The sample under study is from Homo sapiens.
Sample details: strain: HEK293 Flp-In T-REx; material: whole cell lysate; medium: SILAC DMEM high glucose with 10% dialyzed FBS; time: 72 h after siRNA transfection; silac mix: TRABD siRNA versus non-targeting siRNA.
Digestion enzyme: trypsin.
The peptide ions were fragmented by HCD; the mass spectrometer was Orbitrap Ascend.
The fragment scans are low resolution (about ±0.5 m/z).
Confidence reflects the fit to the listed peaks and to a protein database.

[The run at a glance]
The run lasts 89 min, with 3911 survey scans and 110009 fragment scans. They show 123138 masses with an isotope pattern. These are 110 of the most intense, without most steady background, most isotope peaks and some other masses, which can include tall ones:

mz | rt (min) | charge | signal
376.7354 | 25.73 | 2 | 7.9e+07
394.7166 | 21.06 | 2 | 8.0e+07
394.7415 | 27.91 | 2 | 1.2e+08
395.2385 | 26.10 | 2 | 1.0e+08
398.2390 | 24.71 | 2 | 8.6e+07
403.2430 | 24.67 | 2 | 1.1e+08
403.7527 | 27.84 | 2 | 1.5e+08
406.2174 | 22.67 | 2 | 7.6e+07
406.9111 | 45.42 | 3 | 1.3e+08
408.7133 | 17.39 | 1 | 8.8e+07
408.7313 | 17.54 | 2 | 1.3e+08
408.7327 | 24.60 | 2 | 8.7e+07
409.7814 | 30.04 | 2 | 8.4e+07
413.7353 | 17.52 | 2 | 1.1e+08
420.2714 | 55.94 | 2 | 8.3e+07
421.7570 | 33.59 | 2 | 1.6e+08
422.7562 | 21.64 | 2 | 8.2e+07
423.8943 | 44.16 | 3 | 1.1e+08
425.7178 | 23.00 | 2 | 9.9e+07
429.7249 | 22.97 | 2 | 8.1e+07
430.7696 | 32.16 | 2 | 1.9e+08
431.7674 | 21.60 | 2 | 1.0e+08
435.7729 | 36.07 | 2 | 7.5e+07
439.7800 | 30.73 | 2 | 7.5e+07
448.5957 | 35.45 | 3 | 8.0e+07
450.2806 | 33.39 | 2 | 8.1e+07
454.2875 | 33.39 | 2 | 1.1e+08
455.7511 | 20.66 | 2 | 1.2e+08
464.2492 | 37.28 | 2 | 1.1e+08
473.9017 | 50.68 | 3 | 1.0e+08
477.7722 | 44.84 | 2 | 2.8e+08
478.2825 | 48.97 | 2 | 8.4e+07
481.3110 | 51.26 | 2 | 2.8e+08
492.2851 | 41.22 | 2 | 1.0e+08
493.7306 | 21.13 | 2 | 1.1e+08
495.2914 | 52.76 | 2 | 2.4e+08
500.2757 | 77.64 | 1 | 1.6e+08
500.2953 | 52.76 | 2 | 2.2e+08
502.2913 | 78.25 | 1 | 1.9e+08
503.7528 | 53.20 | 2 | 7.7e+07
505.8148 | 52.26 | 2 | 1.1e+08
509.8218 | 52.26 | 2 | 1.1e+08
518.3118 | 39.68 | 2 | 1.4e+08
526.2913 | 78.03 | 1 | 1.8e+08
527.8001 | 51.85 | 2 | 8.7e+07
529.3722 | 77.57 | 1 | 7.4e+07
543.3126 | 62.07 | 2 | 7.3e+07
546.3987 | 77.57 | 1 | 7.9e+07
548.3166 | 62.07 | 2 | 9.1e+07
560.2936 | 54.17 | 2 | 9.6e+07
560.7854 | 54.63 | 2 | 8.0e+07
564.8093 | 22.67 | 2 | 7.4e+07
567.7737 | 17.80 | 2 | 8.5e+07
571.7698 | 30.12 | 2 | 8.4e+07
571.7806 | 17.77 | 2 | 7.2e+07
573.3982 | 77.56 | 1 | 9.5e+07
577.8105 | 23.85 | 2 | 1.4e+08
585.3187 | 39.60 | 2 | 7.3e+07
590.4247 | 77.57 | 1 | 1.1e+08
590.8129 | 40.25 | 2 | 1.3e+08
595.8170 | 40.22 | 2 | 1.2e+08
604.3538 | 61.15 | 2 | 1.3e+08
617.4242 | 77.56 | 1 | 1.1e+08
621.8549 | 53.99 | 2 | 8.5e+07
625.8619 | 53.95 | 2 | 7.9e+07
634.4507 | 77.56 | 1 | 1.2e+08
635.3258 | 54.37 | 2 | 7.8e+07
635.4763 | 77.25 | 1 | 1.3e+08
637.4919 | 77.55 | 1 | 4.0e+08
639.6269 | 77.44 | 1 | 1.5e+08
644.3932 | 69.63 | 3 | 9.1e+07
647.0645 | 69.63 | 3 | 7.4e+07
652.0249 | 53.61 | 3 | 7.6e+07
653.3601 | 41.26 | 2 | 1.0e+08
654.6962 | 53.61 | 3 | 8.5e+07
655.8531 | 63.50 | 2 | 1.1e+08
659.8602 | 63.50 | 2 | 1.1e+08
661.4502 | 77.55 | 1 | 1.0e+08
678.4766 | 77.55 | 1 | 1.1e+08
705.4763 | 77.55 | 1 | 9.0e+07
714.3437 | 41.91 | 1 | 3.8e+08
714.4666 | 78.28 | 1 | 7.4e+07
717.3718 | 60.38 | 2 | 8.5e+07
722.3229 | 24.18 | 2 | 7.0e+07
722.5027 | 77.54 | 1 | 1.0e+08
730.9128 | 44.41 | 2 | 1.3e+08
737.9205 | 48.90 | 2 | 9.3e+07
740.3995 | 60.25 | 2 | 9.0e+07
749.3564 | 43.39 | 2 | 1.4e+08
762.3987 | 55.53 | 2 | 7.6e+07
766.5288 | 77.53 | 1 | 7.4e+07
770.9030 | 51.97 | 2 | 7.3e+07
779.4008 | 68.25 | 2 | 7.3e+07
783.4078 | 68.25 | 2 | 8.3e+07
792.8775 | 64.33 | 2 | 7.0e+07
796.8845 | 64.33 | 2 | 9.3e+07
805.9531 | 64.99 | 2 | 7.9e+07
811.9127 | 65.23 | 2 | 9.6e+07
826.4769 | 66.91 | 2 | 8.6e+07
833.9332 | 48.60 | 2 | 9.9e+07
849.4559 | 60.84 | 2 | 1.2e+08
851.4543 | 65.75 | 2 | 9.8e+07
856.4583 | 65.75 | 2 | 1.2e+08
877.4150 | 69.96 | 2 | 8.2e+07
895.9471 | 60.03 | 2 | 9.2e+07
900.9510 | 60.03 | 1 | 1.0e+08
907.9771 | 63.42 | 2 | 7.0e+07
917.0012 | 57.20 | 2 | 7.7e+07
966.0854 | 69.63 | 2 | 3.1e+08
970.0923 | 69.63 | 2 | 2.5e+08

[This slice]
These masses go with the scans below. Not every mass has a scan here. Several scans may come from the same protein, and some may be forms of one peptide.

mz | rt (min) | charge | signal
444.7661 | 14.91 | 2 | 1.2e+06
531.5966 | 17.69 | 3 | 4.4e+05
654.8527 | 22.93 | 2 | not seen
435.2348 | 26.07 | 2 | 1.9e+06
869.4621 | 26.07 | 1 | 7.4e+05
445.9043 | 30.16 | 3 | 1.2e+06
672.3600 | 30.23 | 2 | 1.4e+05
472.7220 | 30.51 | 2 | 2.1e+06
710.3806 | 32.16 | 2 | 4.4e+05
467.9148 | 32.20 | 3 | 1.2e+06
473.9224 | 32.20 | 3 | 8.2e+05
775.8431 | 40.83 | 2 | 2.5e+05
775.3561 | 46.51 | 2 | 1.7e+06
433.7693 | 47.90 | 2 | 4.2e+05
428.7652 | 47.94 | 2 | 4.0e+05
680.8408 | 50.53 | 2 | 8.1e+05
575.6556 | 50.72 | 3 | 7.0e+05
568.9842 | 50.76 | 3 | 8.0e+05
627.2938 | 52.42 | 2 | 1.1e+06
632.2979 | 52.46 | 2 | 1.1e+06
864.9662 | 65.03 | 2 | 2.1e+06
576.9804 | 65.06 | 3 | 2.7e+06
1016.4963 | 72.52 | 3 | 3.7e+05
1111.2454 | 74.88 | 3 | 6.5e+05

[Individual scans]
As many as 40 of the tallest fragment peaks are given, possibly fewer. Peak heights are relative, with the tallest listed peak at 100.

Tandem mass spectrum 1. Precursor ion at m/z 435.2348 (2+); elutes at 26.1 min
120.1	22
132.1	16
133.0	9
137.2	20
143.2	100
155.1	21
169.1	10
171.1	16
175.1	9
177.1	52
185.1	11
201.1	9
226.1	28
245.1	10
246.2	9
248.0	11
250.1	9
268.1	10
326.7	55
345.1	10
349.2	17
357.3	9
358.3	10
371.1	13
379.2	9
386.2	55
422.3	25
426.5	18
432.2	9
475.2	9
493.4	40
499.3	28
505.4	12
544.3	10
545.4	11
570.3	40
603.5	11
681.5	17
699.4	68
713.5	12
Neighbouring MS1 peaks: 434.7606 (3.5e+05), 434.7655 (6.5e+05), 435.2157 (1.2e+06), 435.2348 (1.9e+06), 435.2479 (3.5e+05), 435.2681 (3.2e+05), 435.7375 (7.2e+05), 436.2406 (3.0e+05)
Candidate: GLEAIC[+57.0215]AK[+8.0142] 0.99
Protein: Delta(24)-sterol reductase (DHCR24, Q15392)
Labelled peaks: 137.2 y1-H2O | 143.2 a2 | 155.1 y1 | 171.1 b2 | 226.1 y2 | 250.1 y4²⁺ | 371.1 b4 | 386.2 y3 | 426.5 prec-H2O²⁺ | 499.3 y4 | 570.3 y5 | 699.4 y6

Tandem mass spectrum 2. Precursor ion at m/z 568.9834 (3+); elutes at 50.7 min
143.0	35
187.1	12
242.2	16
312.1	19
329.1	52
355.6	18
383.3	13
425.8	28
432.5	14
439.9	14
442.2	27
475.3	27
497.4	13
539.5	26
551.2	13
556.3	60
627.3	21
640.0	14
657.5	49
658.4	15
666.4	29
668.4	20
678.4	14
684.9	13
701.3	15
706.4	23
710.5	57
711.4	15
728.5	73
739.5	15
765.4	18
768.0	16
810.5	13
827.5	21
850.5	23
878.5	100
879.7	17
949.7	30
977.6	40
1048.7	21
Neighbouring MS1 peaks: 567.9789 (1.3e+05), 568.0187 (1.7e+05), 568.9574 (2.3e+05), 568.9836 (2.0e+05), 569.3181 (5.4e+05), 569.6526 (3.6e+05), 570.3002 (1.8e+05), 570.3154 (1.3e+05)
Candidate: GDLPREPLVATNLPGR 0.99
Protein: Lamina-associated polypeptide 2, isoform alpha (TMPO, P42166)
Labelled peaks: 329.1 y3 | 383.3 b4 | 439.9 b8²⁺ | 442.2 y4 | 556.3 y5 | 657.5 y6 | 658.4 y6+i | 668.4 b6 | 710.5 y13²⁺ | 728.5 y7 | 765.4 b7 | 810.5 y8-NH3 | 827.5 y8 | 878.5 b8 | 879.7 b8+i | 977.6 b9 | 1048.7 b10

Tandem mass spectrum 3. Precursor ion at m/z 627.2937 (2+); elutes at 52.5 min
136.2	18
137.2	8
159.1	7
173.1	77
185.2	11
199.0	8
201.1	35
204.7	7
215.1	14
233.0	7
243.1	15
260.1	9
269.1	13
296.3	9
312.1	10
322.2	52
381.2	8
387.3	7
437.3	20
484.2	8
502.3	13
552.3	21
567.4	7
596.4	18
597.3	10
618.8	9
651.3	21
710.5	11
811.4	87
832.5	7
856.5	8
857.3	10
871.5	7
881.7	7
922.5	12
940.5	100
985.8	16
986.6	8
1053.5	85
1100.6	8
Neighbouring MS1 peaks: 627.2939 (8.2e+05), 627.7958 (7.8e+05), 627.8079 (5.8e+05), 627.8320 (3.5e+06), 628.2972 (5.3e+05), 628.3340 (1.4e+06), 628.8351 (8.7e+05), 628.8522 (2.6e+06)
Candidate: SIIEC[+57.0215]VDDFR 0.99
Protein: SEC23-interacting protein (SEC23IP, Q9Y6Y8)
Labelled peaks: 173.1 a2 | 201.1 b2 | 296.3 b3-H2O | 322.2 y2 | 437.3 y3 | 552.3 y4 | 651.3 y5 | 811.4 y6 | 922.5 y7-H2O | 940.5 y7 | 1053.5 y8

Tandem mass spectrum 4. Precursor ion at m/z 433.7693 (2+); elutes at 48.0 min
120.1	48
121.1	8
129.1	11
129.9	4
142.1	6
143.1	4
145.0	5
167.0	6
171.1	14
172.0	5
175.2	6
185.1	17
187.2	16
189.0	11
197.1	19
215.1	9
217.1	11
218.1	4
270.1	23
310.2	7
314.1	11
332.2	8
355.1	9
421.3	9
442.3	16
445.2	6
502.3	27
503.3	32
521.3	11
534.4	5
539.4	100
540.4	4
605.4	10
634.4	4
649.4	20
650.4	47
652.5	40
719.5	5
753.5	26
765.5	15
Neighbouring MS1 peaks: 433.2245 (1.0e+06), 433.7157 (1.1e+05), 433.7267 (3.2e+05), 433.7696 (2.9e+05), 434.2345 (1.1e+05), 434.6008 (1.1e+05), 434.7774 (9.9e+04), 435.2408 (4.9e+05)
Candidate: ITLPSIGR[+10.0083] 0.99
Protein: SEC23-interacting protein (SEC23IP, Q9Y6Y8)
Labelled peaks: 167.0 y1-H2O | 185.1 y1 | 187.2 a2 | 197.1 b2-H2O | 215.1 b2 | 270.1 y5²⁺ | 310.2 b3-H2O | 355.1 y3 | 442.3 y4 | 521.3 y5-H2O | 539.4 y5 | 540.4 y5+i | 634.4 y6-H2O | 652.5 y6 | 753.5 y7

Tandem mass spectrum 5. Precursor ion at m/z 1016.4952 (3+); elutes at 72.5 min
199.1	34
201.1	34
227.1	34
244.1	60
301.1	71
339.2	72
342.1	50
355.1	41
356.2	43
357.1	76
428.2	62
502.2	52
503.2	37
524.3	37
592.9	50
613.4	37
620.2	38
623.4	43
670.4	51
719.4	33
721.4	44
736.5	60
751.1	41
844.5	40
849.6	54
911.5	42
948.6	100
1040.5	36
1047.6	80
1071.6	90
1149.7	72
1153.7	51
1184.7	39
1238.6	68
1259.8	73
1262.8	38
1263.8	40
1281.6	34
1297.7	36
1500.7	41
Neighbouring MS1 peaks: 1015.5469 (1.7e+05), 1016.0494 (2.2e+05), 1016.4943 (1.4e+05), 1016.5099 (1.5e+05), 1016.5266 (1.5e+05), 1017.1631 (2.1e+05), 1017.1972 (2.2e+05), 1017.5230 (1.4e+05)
Candidate: unknown

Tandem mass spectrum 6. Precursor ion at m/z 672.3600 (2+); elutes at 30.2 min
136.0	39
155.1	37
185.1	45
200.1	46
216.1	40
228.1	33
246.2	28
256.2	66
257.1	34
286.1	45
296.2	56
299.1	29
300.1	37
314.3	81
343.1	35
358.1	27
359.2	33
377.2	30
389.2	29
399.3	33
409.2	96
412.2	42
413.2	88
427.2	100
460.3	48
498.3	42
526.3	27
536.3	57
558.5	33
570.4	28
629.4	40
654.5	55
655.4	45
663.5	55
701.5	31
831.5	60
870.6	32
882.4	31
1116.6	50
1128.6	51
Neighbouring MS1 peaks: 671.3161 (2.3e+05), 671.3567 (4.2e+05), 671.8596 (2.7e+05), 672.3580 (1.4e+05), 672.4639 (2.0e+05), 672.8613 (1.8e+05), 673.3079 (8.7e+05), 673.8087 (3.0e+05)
Candidate: NLDGISHAPNAVK[+8.0142] 0.55
Protein: Gamma-glutamyl hydrolase (GGH, Q92820), if the peptide is right
Labelled peaks: 155.1 y1 | 200.1 a2 | 228.1 b2 | 343.1 b3 | 536.3 y5 | 663.5 prec-H2O²⁺ | 831.5 y8 | 1116.6 y11

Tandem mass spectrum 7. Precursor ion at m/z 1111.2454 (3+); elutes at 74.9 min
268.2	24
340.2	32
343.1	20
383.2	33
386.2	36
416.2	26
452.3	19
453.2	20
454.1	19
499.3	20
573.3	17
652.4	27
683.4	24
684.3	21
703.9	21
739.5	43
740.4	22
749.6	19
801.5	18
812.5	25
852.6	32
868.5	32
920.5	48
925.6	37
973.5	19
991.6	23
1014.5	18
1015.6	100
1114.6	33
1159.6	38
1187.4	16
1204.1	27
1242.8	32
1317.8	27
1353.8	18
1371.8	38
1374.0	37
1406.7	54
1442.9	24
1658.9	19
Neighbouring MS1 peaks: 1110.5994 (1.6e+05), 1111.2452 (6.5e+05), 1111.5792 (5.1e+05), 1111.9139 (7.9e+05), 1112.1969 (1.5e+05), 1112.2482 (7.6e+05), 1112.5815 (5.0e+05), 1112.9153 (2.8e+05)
Candidate: LGGGMPGLGQGPPTDAPAVDTAEQVYISSLALLK[+8.0142] 0.99
Protein: 26S proteasome non-ATPase regulatory subunit 14 (PSMD14, O00487)
Labelled peaks: 268.2 y2 | 416.2 b5 | 452.3 y4 | 652.4 y6 | 683.4 b8 | 703.9 b16²⁺ | 739.5 y7 | 852.6 y8 | 868.5 b10 | 925.6 b11 | 1015.6 y9 | 1114.6 y10 | 1204.1 y23²⁺ | 1242.8 y11 | 1353.8 y12-H2O | 1371.8 y12 | 1406.7 b16 | 1442.9 y13 | 1658.9 y15

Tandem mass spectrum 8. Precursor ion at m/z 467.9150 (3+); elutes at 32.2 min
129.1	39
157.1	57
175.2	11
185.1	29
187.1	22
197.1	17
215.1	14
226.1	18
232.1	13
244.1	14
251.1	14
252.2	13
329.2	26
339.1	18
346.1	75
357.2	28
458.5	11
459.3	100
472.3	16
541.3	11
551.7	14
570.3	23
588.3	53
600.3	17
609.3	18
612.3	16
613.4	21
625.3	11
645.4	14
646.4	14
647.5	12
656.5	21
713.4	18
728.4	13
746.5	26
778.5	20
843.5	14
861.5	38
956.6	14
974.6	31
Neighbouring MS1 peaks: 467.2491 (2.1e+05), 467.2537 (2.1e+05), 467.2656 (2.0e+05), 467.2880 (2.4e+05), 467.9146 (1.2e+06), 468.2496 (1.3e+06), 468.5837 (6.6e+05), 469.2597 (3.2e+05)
Candidate: ALDKLDGTEINGR 0.99
Protein: Serine/arginine-rich splicing factor 6 (SRSF6, Q13247)
Labelled peaks: 157.1 a2 or y1-H2O | 175.2 y1 | 185.1 b2 | 215.1 y2-NH3 or b4²⁺ | 232.1 y2 | 329.2 y3-NH3 or b6²⁺ | 346.1 y3 | 357.2 b7²⁺ | 459.3 y4 | 472.3 b9²⁺ | 541.3 b5 | 551.7 y10²⁺ | 570.3 y5-H2O | 588.3 y5 | 609.3 y11²⁺ | 656.5 b6 | 713.4 b7 | 746.5 y7 | 861.5 y8 | 974.6 y9

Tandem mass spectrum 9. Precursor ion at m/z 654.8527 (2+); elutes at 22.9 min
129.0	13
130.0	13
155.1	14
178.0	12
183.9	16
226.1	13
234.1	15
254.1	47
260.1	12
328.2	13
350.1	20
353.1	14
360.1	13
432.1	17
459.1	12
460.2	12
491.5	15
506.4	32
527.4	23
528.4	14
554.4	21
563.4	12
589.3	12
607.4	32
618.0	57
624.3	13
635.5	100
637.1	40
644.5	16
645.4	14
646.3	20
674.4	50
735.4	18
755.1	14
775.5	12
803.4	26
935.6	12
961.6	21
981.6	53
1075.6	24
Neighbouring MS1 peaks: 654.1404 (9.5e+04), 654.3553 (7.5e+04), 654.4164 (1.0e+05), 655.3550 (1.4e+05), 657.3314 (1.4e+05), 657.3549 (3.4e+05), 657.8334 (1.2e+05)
Candidate: [+57.0215]-NRPPLPAGTNSK 0.35
Protein: Lamina-associated polypeptide 2, isoform alpha (TMPO, P42166), if the peptide is right
Labelled peaks: 129.0 y1-H2O | 234.1 y2 | 328.2 b2 | 491.5 y10²⁺ | 506.4 y5 | 607.4 a5 | 635.5 b5 | 674.4 y7 | 775.5 a7 | 803.4 b7 | 961.6 b9 | 981.6 y10 | 1075.6 b10

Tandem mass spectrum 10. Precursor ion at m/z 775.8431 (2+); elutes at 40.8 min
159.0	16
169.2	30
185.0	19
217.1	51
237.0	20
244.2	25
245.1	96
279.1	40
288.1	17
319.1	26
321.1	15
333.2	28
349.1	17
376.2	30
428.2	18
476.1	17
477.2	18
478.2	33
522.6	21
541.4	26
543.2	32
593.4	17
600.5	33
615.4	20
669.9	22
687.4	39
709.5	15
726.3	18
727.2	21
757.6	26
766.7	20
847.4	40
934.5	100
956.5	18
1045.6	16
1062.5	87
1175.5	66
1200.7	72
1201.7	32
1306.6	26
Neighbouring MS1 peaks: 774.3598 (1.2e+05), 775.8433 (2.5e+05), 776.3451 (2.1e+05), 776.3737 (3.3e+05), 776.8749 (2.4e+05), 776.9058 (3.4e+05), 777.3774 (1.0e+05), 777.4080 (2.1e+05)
Candidate: LMMLQSC[+57.0215]SGPTC[+57.0215]R[+10.0083] 0.99
Protein: N-acetylglucosamine-6-sulfatase (GNS, P15586)
Labelled peaks: 217.1 a2 | 245.1 b2 | 376.2 b3 | 428.2 y3-H2O | 543.2 y4 | 687.4 y6 | 766.7 prec-H2O²⁺ | 847.4 y7 | 934.5 y8 | 1062.5 y9 | 1175.5 y10 | 1306.6 y11

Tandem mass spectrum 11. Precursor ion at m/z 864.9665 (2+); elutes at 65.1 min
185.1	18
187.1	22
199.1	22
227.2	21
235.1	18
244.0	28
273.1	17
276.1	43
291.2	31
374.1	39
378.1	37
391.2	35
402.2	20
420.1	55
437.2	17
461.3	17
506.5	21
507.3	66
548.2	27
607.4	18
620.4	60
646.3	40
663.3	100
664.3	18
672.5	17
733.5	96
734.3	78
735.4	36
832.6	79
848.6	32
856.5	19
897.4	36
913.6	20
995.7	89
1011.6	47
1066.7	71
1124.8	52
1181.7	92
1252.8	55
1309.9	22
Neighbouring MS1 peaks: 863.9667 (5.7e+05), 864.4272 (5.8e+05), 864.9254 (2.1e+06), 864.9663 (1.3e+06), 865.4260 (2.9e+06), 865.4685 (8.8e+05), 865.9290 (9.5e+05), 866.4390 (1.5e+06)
Candidate: DVYVQLYLQHLTAR[+10.0083] 0.99
Protein: Lamina-associated polypeptide 2, isoform alpha (TMPO, P42166)
Labelled peaks: 185.1 y1 | 187.1 a2 | 378.1 b3 | 506.5 y8²⁺ | 607.4 y5 | 848.6 y7 | 1011.6 y8 | 1124.8 y9 | 1252.8 y10

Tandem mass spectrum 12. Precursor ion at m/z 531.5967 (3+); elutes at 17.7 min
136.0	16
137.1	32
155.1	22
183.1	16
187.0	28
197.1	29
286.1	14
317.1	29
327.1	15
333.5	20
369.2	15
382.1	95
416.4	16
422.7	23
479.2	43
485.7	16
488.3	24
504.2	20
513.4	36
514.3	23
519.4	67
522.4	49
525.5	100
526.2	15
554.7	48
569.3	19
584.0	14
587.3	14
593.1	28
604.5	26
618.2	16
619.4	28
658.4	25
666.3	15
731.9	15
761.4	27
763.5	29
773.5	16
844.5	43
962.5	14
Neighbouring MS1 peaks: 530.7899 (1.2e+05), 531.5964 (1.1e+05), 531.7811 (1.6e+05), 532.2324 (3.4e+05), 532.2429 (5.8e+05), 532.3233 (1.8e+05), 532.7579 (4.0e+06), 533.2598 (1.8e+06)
Candidate: QAGEVTYADAHK[+8.0142]ER[+10.0083] 0.99
Protein: Serine/arginine-rich splicing factor 6 (SRSF6, Q13247)
Labelled peaks: 136.0 immonium Y | 183.1 b2-NH3 | 369.2 b4-NH3 | 422.7 y7²⁺ | 525.5 prec-H2O³⁺ | 554.7 y9²⁺ | 569.3 y4-H2O or b6-NH3 | 587.3 y4 | 604.5 y10²⁺ | 658.4 y5 | 773.5 y6 | 844.5 y7

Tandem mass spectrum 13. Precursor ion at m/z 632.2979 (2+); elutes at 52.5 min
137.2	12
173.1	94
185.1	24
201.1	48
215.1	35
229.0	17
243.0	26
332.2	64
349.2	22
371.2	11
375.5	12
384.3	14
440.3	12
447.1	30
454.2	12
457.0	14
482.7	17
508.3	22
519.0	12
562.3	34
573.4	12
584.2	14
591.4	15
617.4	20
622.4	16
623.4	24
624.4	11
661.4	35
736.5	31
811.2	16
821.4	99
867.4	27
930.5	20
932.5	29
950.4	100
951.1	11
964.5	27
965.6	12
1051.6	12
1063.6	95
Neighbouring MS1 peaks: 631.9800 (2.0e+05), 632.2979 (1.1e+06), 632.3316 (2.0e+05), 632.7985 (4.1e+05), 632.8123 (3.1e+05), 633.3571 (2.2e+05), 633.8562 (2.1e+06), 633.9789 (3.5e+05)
Against scan 3, the neutral mass is about 10.01 Da heavier. Recurring here: that scan's b2. Shifted by that mass: scan 3's y2 to 332.2, y3 to 447.1, y4 to 562.3, y5 to 661.4, y6 to 821.4.
Candidate: SIIEC[+57.0215]VDDFR[+10.0083] 0.99
Protein: SEC23-interacting protein (SEC23IP, Q9Y6Y8)
Labelled peaks: 173.1 a2 | 185.1 y1 | 201.1 b2 | 332.2 y2 | 447.1 y3 | 562.3 y4 | 623.4 prec-H2O²⁺ | 661.4 y5 | 821.4 y6 | 932.5 b8 | 950.4 y7 | 1063.6 y8

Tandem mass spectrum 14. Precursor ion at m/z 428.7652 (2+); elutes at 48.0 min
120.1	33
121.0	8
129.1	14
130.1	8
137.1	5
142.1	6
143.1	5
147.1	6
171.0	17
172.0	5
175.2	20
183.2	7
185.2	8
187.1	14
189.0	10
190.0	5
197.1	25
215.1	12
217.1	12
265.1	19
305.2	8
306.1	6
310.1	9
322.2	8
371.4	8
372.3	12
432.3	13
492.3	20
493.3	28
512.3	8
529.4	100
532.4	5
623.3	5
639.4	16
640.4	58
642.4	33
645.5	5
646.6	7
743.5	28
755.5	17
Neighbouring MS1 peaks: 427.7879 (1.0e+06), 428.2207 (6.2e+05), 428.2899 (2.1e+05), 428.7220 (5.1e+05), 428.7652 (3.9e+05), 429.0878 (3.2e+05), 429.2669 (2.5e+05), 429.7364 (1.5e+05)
Relative to scan 4, this peptide measures about 10.01 Da lighter. Moved by the same mass, divided by the ion's charge: that scan's y1 to 175.2, y4 to 432.3, y5 to 529.4, y5²⁺ to 265.1, y6 to 642.4.
Candidate: ITLPSIGR 0.99
Protein: SEC23-interacting protein (SEC23IP, Q9Y6Y8)
Labelled peaks: 175.2 y1 | 187.1 a2 | 197.1 b2-H2O | 215.1 b2 or y2-NH3 | 265.1 y5²⁺ | 372.3 y7²⁺ | 432.3 y4 | 512.3 b5 or y5-NH3 | 529.4 y5 | 642.4 y6 | 743.5 y7

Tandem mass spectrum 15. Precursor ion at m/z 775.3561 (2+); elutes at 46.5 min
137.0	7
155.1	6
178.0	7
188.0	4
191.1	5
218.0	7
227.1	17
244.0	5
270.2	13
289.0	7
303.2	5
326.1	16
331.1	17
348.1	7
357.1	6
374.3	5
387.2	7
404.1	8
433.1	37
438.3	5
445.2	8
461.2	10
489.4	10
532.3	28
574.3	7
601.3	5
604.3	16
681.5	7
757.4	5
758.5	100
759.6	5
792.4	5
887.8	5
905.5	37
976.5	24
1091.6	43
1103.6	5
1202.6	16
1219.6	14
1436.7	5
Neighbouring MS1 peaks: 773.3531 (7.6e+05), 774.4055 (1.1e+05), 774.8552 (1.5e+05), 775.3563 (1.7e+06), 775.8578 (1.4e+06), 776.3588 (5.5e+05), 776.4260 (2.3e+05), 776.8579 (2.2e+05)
Candidate: LGC[+57.0215]QDAFPEVYDK[+8.0142] 0.99
Protein: Delta(24)-sterol reductase (DHCR24, Q15392)
Labelled peaks: 137.0 y1-H2O | 155.1 y1 | 270.2 y2 | 303.2 a3 | 331.1 b3 | 433.1 y3 | 532.3 y4 | 574.3 b5 | 601.3 y10-H2O²⁺ | 681.5 y11-H2O²⁺ | 758.5 y6 | 759.6 y6+i | 792.4 b7 | 905.5 y7 | 976.5 y8 | 1091.6 y9 | 1202.6 y10-NH3 | 1219.6 y10 | 1436.7 y12

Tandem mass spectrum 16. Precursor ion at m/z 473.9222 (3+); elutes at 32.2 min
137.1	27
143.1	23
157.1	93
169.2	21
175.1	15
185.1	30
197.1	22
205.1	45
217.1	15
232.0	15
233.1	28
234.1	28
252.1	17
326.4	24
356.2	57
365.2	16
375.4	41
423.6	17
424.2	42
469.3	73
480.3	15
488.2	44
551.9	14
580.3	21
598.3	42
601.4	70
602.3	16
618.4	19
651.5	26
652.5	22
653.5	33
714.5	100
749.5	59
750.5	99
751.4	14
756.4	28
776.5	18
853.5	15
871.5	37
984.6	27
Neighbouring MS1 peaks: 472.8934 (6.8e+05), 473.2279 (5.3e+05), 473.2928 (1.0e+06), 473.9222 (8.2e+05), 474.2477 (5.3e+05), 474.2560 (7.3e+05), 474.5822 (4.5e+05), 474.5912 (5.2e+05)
Candidate: ALDK[+8.0142]LDGTEINGR[+10.0083] 0.99
Protein: Serine/arginine-rich splicing factor 6 (SRSF6, Q13247)
Labelled peaks: 157.1 a2 | 185.1 y1 or b2 | 356.2 y3 | 469.3 y4 | 551.9 y10-H2O²⁺ | 580.3 y5-H2O | 598.3 y5 | 618.4 y11²⁺ or b12²⁺ | 756.4 y7 | 871.5 y8 | 984.6 y9

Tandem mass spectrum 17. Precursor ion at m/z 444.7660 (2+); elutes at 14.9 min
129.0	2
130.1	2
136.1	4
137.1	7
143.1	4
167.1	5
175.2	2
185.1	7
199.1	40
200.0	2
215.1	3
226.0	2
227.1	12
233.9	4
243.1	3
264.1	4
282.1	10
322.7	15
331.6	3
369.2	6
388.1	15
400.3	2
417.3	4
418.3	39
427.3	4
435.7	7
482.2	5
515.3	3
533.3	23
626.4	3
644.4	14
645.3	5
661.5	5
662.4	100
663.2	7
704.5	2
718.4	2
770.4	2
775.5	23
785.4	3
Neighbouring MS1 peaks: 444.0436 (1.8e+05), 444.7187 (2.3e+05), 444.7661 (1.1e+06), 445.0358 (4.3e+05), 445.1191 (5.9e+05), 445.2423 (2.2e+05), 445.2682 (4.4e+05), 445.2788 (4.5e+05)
Candidate: LIEDK[+8.0142]PR[+10.0083] 0.99
Protein: Serine/arginine-rich splicing factor 6 (SRSF6, Q13247)
Labelled peaks: 167.1 y1-H2O | 185.1 y1 | 199.1 a2 | 227.1 b2 | 264.1 y2-H2O | 282.1 y2 | 322.7 y5-H2O²⁺ | 331.6 y5²⁺ | 388.1 y6²⁺ | 400.3 y3-H2O | 418.3 y3 | 515.3 y4-H2O | 533.3 y4 | 644.4 y5-H2O | 662.4 y5 | 704.5 b6 | 775.5 y6

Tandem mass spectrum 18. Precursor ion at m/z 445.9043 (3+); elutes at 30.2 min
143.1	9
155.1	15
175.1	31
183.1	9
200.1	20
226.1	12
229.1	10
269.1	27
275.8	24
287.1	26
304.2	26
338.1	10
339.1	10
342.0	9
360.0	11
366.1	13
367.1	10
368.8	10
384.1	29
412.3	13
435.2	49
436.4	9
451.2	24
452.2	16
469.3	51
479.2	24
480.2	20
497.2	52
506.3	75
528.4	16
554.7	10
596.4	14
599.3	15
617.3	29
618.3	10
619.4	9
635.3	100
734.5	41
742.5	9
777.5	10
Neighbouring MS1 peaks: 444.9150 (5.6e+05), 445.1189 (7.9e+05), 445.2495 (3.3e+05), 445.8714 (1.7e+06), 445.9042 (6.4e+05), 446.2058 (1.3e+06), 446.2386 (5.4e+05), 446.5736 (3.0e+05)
Candidate: NLDGISHAPNAVK 0.99
Protein: Gamma-glutamyl hydrolase (GGH, Q92820)
Labelled peaks: 200.1 a2 | 229.1 y2-NH3 | 368.8 y7²⁺ | 412.3 y8²⁺ | 469.3 y9²⁺ | 497.2 y10²⁺ | 528.4 y5 | 554.7 y11²⁺ | 599.3 y6

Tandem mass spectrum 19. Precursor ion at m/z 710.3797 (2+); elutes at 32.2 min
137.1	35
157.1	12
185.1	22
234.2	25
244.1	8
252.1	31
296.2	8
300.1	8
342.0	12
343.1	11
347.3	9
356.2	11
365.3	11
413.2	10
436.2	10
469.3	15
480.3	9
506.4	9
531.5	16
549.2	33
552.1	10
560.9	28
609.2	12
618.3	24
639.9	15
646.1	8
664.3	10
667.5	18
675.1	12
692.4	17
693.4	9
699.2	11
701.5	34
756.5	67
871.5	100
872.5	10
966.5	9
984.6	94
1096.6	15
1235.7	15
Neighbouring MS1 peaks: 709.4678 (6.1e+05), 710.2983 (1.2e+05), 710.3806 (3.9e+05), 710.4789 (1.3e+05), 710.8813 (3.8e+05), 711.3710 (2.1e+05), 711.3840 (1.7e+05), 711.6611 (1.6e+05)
Same neutral mass as scan 16, in a different charge state and at about the same time. Shared peaks include scan 16's y3, y4, y7, y8 and y9.
Candidate: ALDK[+8.0142]LDGTEINGR[+10.0083] 0.99
Protein: Serine/arginine-rich splicing factor 6 (SRSF6, Q13247)
Labelled peaks: 157.1 a2 | 185.1 y1 or b2 | 300.1 b3 | 356.2 y3 | 436.2 b4 | 469.3 y4 | 531.5 b5-H2O | 549.2 b5 | 560.9 y10²⁺ | 618.3 y11²⁺ or b12²⁺ | 664.3 b6 | 675.1 y12²⁺ | 699.2 y6 | 701.5 prec-H2O²⁺ | 756.5 y7 | 871.5 y8 | 872.5 y8+i | 966.5 y9-H2O | 984.6 y9 | 1235.7 y11 or b12

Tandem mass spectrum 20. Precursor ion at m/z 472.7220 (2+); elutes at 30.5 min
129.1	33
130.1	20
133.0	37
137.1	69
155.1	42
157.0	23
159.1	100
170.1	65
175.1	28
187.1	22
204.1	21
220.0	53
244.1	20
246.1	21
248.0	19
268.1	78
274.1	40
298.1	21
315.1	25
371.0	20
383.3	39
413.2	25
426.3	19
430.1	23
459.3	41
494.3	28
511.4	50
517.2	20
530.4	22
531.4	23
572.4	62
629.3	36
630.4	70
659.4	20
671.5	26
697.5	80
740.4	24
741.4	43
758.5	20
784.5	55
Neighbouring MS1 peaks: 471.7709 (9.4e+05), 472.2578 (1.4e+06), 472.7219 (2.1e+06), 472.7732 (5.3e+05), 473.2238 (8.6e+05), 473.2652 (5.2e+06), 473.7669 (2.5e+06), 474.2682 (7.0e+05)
Candidate: C[+57.0215]SWQDLK[+8.0142] 0.99
Protein: Serine/arginine-rich splicing factor 6 (SRSF6, Q13247) (or a close relative)
Labelled peaks: 133.0 a1 | 137.1 y1-H2O | 155.1 y1 | 159.1 immonium W | 220.0 a2 | 248.0 b2 | 383.3 y3 | 494.3 y4-NH3 | 511.4 y4 | 697.5 y5 | 784.5 y6

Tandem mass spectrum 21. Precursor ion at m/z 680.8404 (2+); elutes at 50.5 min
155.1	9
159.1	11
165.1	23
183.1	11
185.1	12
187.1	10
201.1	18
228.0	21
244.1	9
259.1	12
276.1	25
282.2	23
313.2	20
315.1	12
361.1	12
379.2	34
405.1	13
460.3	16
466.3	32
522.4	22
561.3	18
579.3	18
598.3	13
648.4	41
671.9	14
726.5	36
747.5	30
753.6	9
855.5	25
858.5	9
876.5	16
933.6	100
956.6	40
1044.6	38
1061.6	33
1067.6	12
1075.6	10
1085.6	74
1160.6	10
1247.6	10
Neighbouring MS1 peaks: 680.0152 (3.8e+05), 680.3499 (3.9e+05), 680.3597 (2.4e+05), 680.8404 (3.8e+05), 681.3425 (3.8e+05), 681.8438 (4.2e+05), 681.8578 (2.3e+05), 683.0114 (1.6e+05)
Candidate: FQETEFLSPPR[+10.0083] 0.99
Protein: Lamina-associated polypeptide 2, isoform alpha (TMPO, P42166)
Labelled peaks: 185.1 y1 | 259.1 b2-NH3 | 276.1 b2 | 282.2 y2 | 379.2 y3 | 405.1 b3 | 466.3 y4 | 561.3 y5-H2O | 579.3 y5 | 598.3 y10-H2O²⁺ | 671.9 prec-H2O²⁺ | 726.5 y6 | 855.5 y7 | 956.6 y8 | 1067.6 y9-H2O | 1085.6 y9

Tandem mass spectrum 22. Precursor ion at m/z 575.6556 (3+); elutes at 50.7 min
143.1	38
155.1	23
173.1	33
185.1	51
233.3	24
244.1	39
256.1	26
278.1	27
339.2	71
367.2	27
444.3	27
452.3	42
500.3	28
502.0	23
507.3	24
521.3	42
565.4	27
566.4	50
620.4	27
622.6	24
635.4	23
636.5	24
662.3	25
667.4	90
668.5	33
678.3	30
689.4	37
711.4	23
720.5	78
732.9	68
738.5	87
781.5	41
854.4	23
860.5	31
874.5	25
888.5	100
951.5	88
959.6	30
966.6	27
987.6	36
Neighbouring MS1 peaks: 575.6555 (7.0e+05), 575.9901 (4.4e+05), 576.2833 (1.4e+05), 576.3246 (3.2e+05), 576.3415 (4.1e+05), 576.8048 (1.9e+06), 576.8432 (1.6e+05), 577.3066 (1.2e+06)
Candidate: GDLPR[+10.0083]EPLVATNLPGR[+10.0083] 0.99
Protein: Lamina-associated polypeptide 2, isoform alpha (TMPO, P42166)
Labelled peaks: 155.1 b2-H2O | 173.1 b2 | 185.1 y1 | 339.2 y3 | 452.3 y4 | 566.4 y5 | 667.4 y6 | 668.5 y6+i | 678.3 b6 | 711.4 y13-H2O²⁺ | 720.5 y13²⁺ | 738.5 y7 | 888.5 b8 | 987.6 b9

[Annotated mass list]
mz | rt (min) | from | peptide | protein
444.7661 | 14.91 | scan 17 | LIEDK[+8.0142]PR[+10.0083] | SRSF6
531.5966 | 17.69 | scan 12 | QAGEVTYADAHK[+8.0142]ER[+10.0083] | SRSF6
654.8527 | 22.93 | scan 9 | [+57.0215]-NRPPLPAGTNSK (only a guess) | TMPO, if the peptide is right
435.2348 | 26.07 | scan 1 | GLEAIC[+57.0215]AK[+8.0142] | DHCR24
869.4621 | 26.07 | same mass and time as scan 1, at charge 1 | GLEAIC[+57.0215]AK[+8.0142] | DHCR24
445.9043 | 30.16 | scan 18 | NLDGISHAPNAVK | GGH
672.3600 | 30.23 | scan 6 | NLDGISHAPNAVK[+8.0142] (uncertain) | GGH, if the peptide is right
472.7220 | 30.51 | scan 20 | C[+57.0215]SWQDLK[+8.0142] | SRSF6 (or a close relative)
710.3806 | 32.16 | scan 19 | ALDK[+8.0142]LDGTEINGR[+10.0083] | SRSF6
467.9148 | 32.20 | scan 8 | ALDKLDGTEINGR | SRSF6
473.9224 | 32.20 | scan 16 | ALDK[+8.0142]LDGTEINGR[+10.0083] | SRSF6
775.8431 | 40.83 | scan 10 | LMMLQSC[+57.0215]SGPTC[+57.0215]R[+10.0083] | GNS
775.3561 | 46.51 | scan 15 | LGC[+57.0215]QDAFPEVYDK[+8.0142] | DHCR24
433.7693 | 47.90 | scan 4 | ITLPSIGR[+10.0083] | SEC23IP
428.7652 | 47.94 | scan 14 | ITLPSIGR | SEC23IP
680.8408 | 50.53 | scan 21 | FQETEFLSPPR[+10.0083] | TMPO
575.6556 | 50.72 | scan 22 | GDLPR[+10.0083]EPLVATNLPGR[+10.0083] | TMPO
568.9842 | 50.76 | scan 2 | GDLPREPLVATNLPGR | TMPO
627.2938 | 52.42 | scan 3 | SIIEC[+57.0215]VDDFR | SEC23IP
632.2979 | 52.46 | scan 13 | SIIEC[+57.0215]VDDFR[+10.0083] | SEC23IP
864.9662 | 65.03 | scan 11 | DVYVQLYLQHLTAR[+10.0083] | TMPO
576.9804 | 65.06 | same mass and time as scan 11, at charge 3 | DVYVQLYLQHLTAR[+10.0083] | TMPO
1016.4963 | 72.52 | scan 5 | not assigned | -
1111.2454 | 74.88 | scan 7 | LGGGMPGLGQGPPTDAPAVDTAEQVYISSLALLK[+8.0142] | PSMD14

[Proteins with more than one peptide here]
- Scans 1 and 15: 2 peptides of Delta(24)-sterol reductase (DHCR24, Q15392). These scans cover residues 247-254 and 497-509 of its 516 residues.
- Scans 2, 11, 21 and 22: 3 peptides of Lamina-associated polypeptide 2, isoform alpha (TMPO, P42166). These scans cover residues 35-48, 249-264 and 417-427 of its 694 residues. Scan 9 may belong here too.
- Scans 3, 4, 13 and 14: 2 peptides of SEC23-interacting protein (SEC23IP, Q9Y6Y8). These scans cover residues 463-472 and 520-527 of its 1000 residues.
- Scans 8, 12, 16, 17, 19 and 20: 4 peptides of Serine/arginine-rich splicing factor 6 (SRSF6, Q13247). These scans cover residues 121-127, 132-145, 162-174 and 178-184 of its 344 residues. 1 of the peptides could also come from a close relative.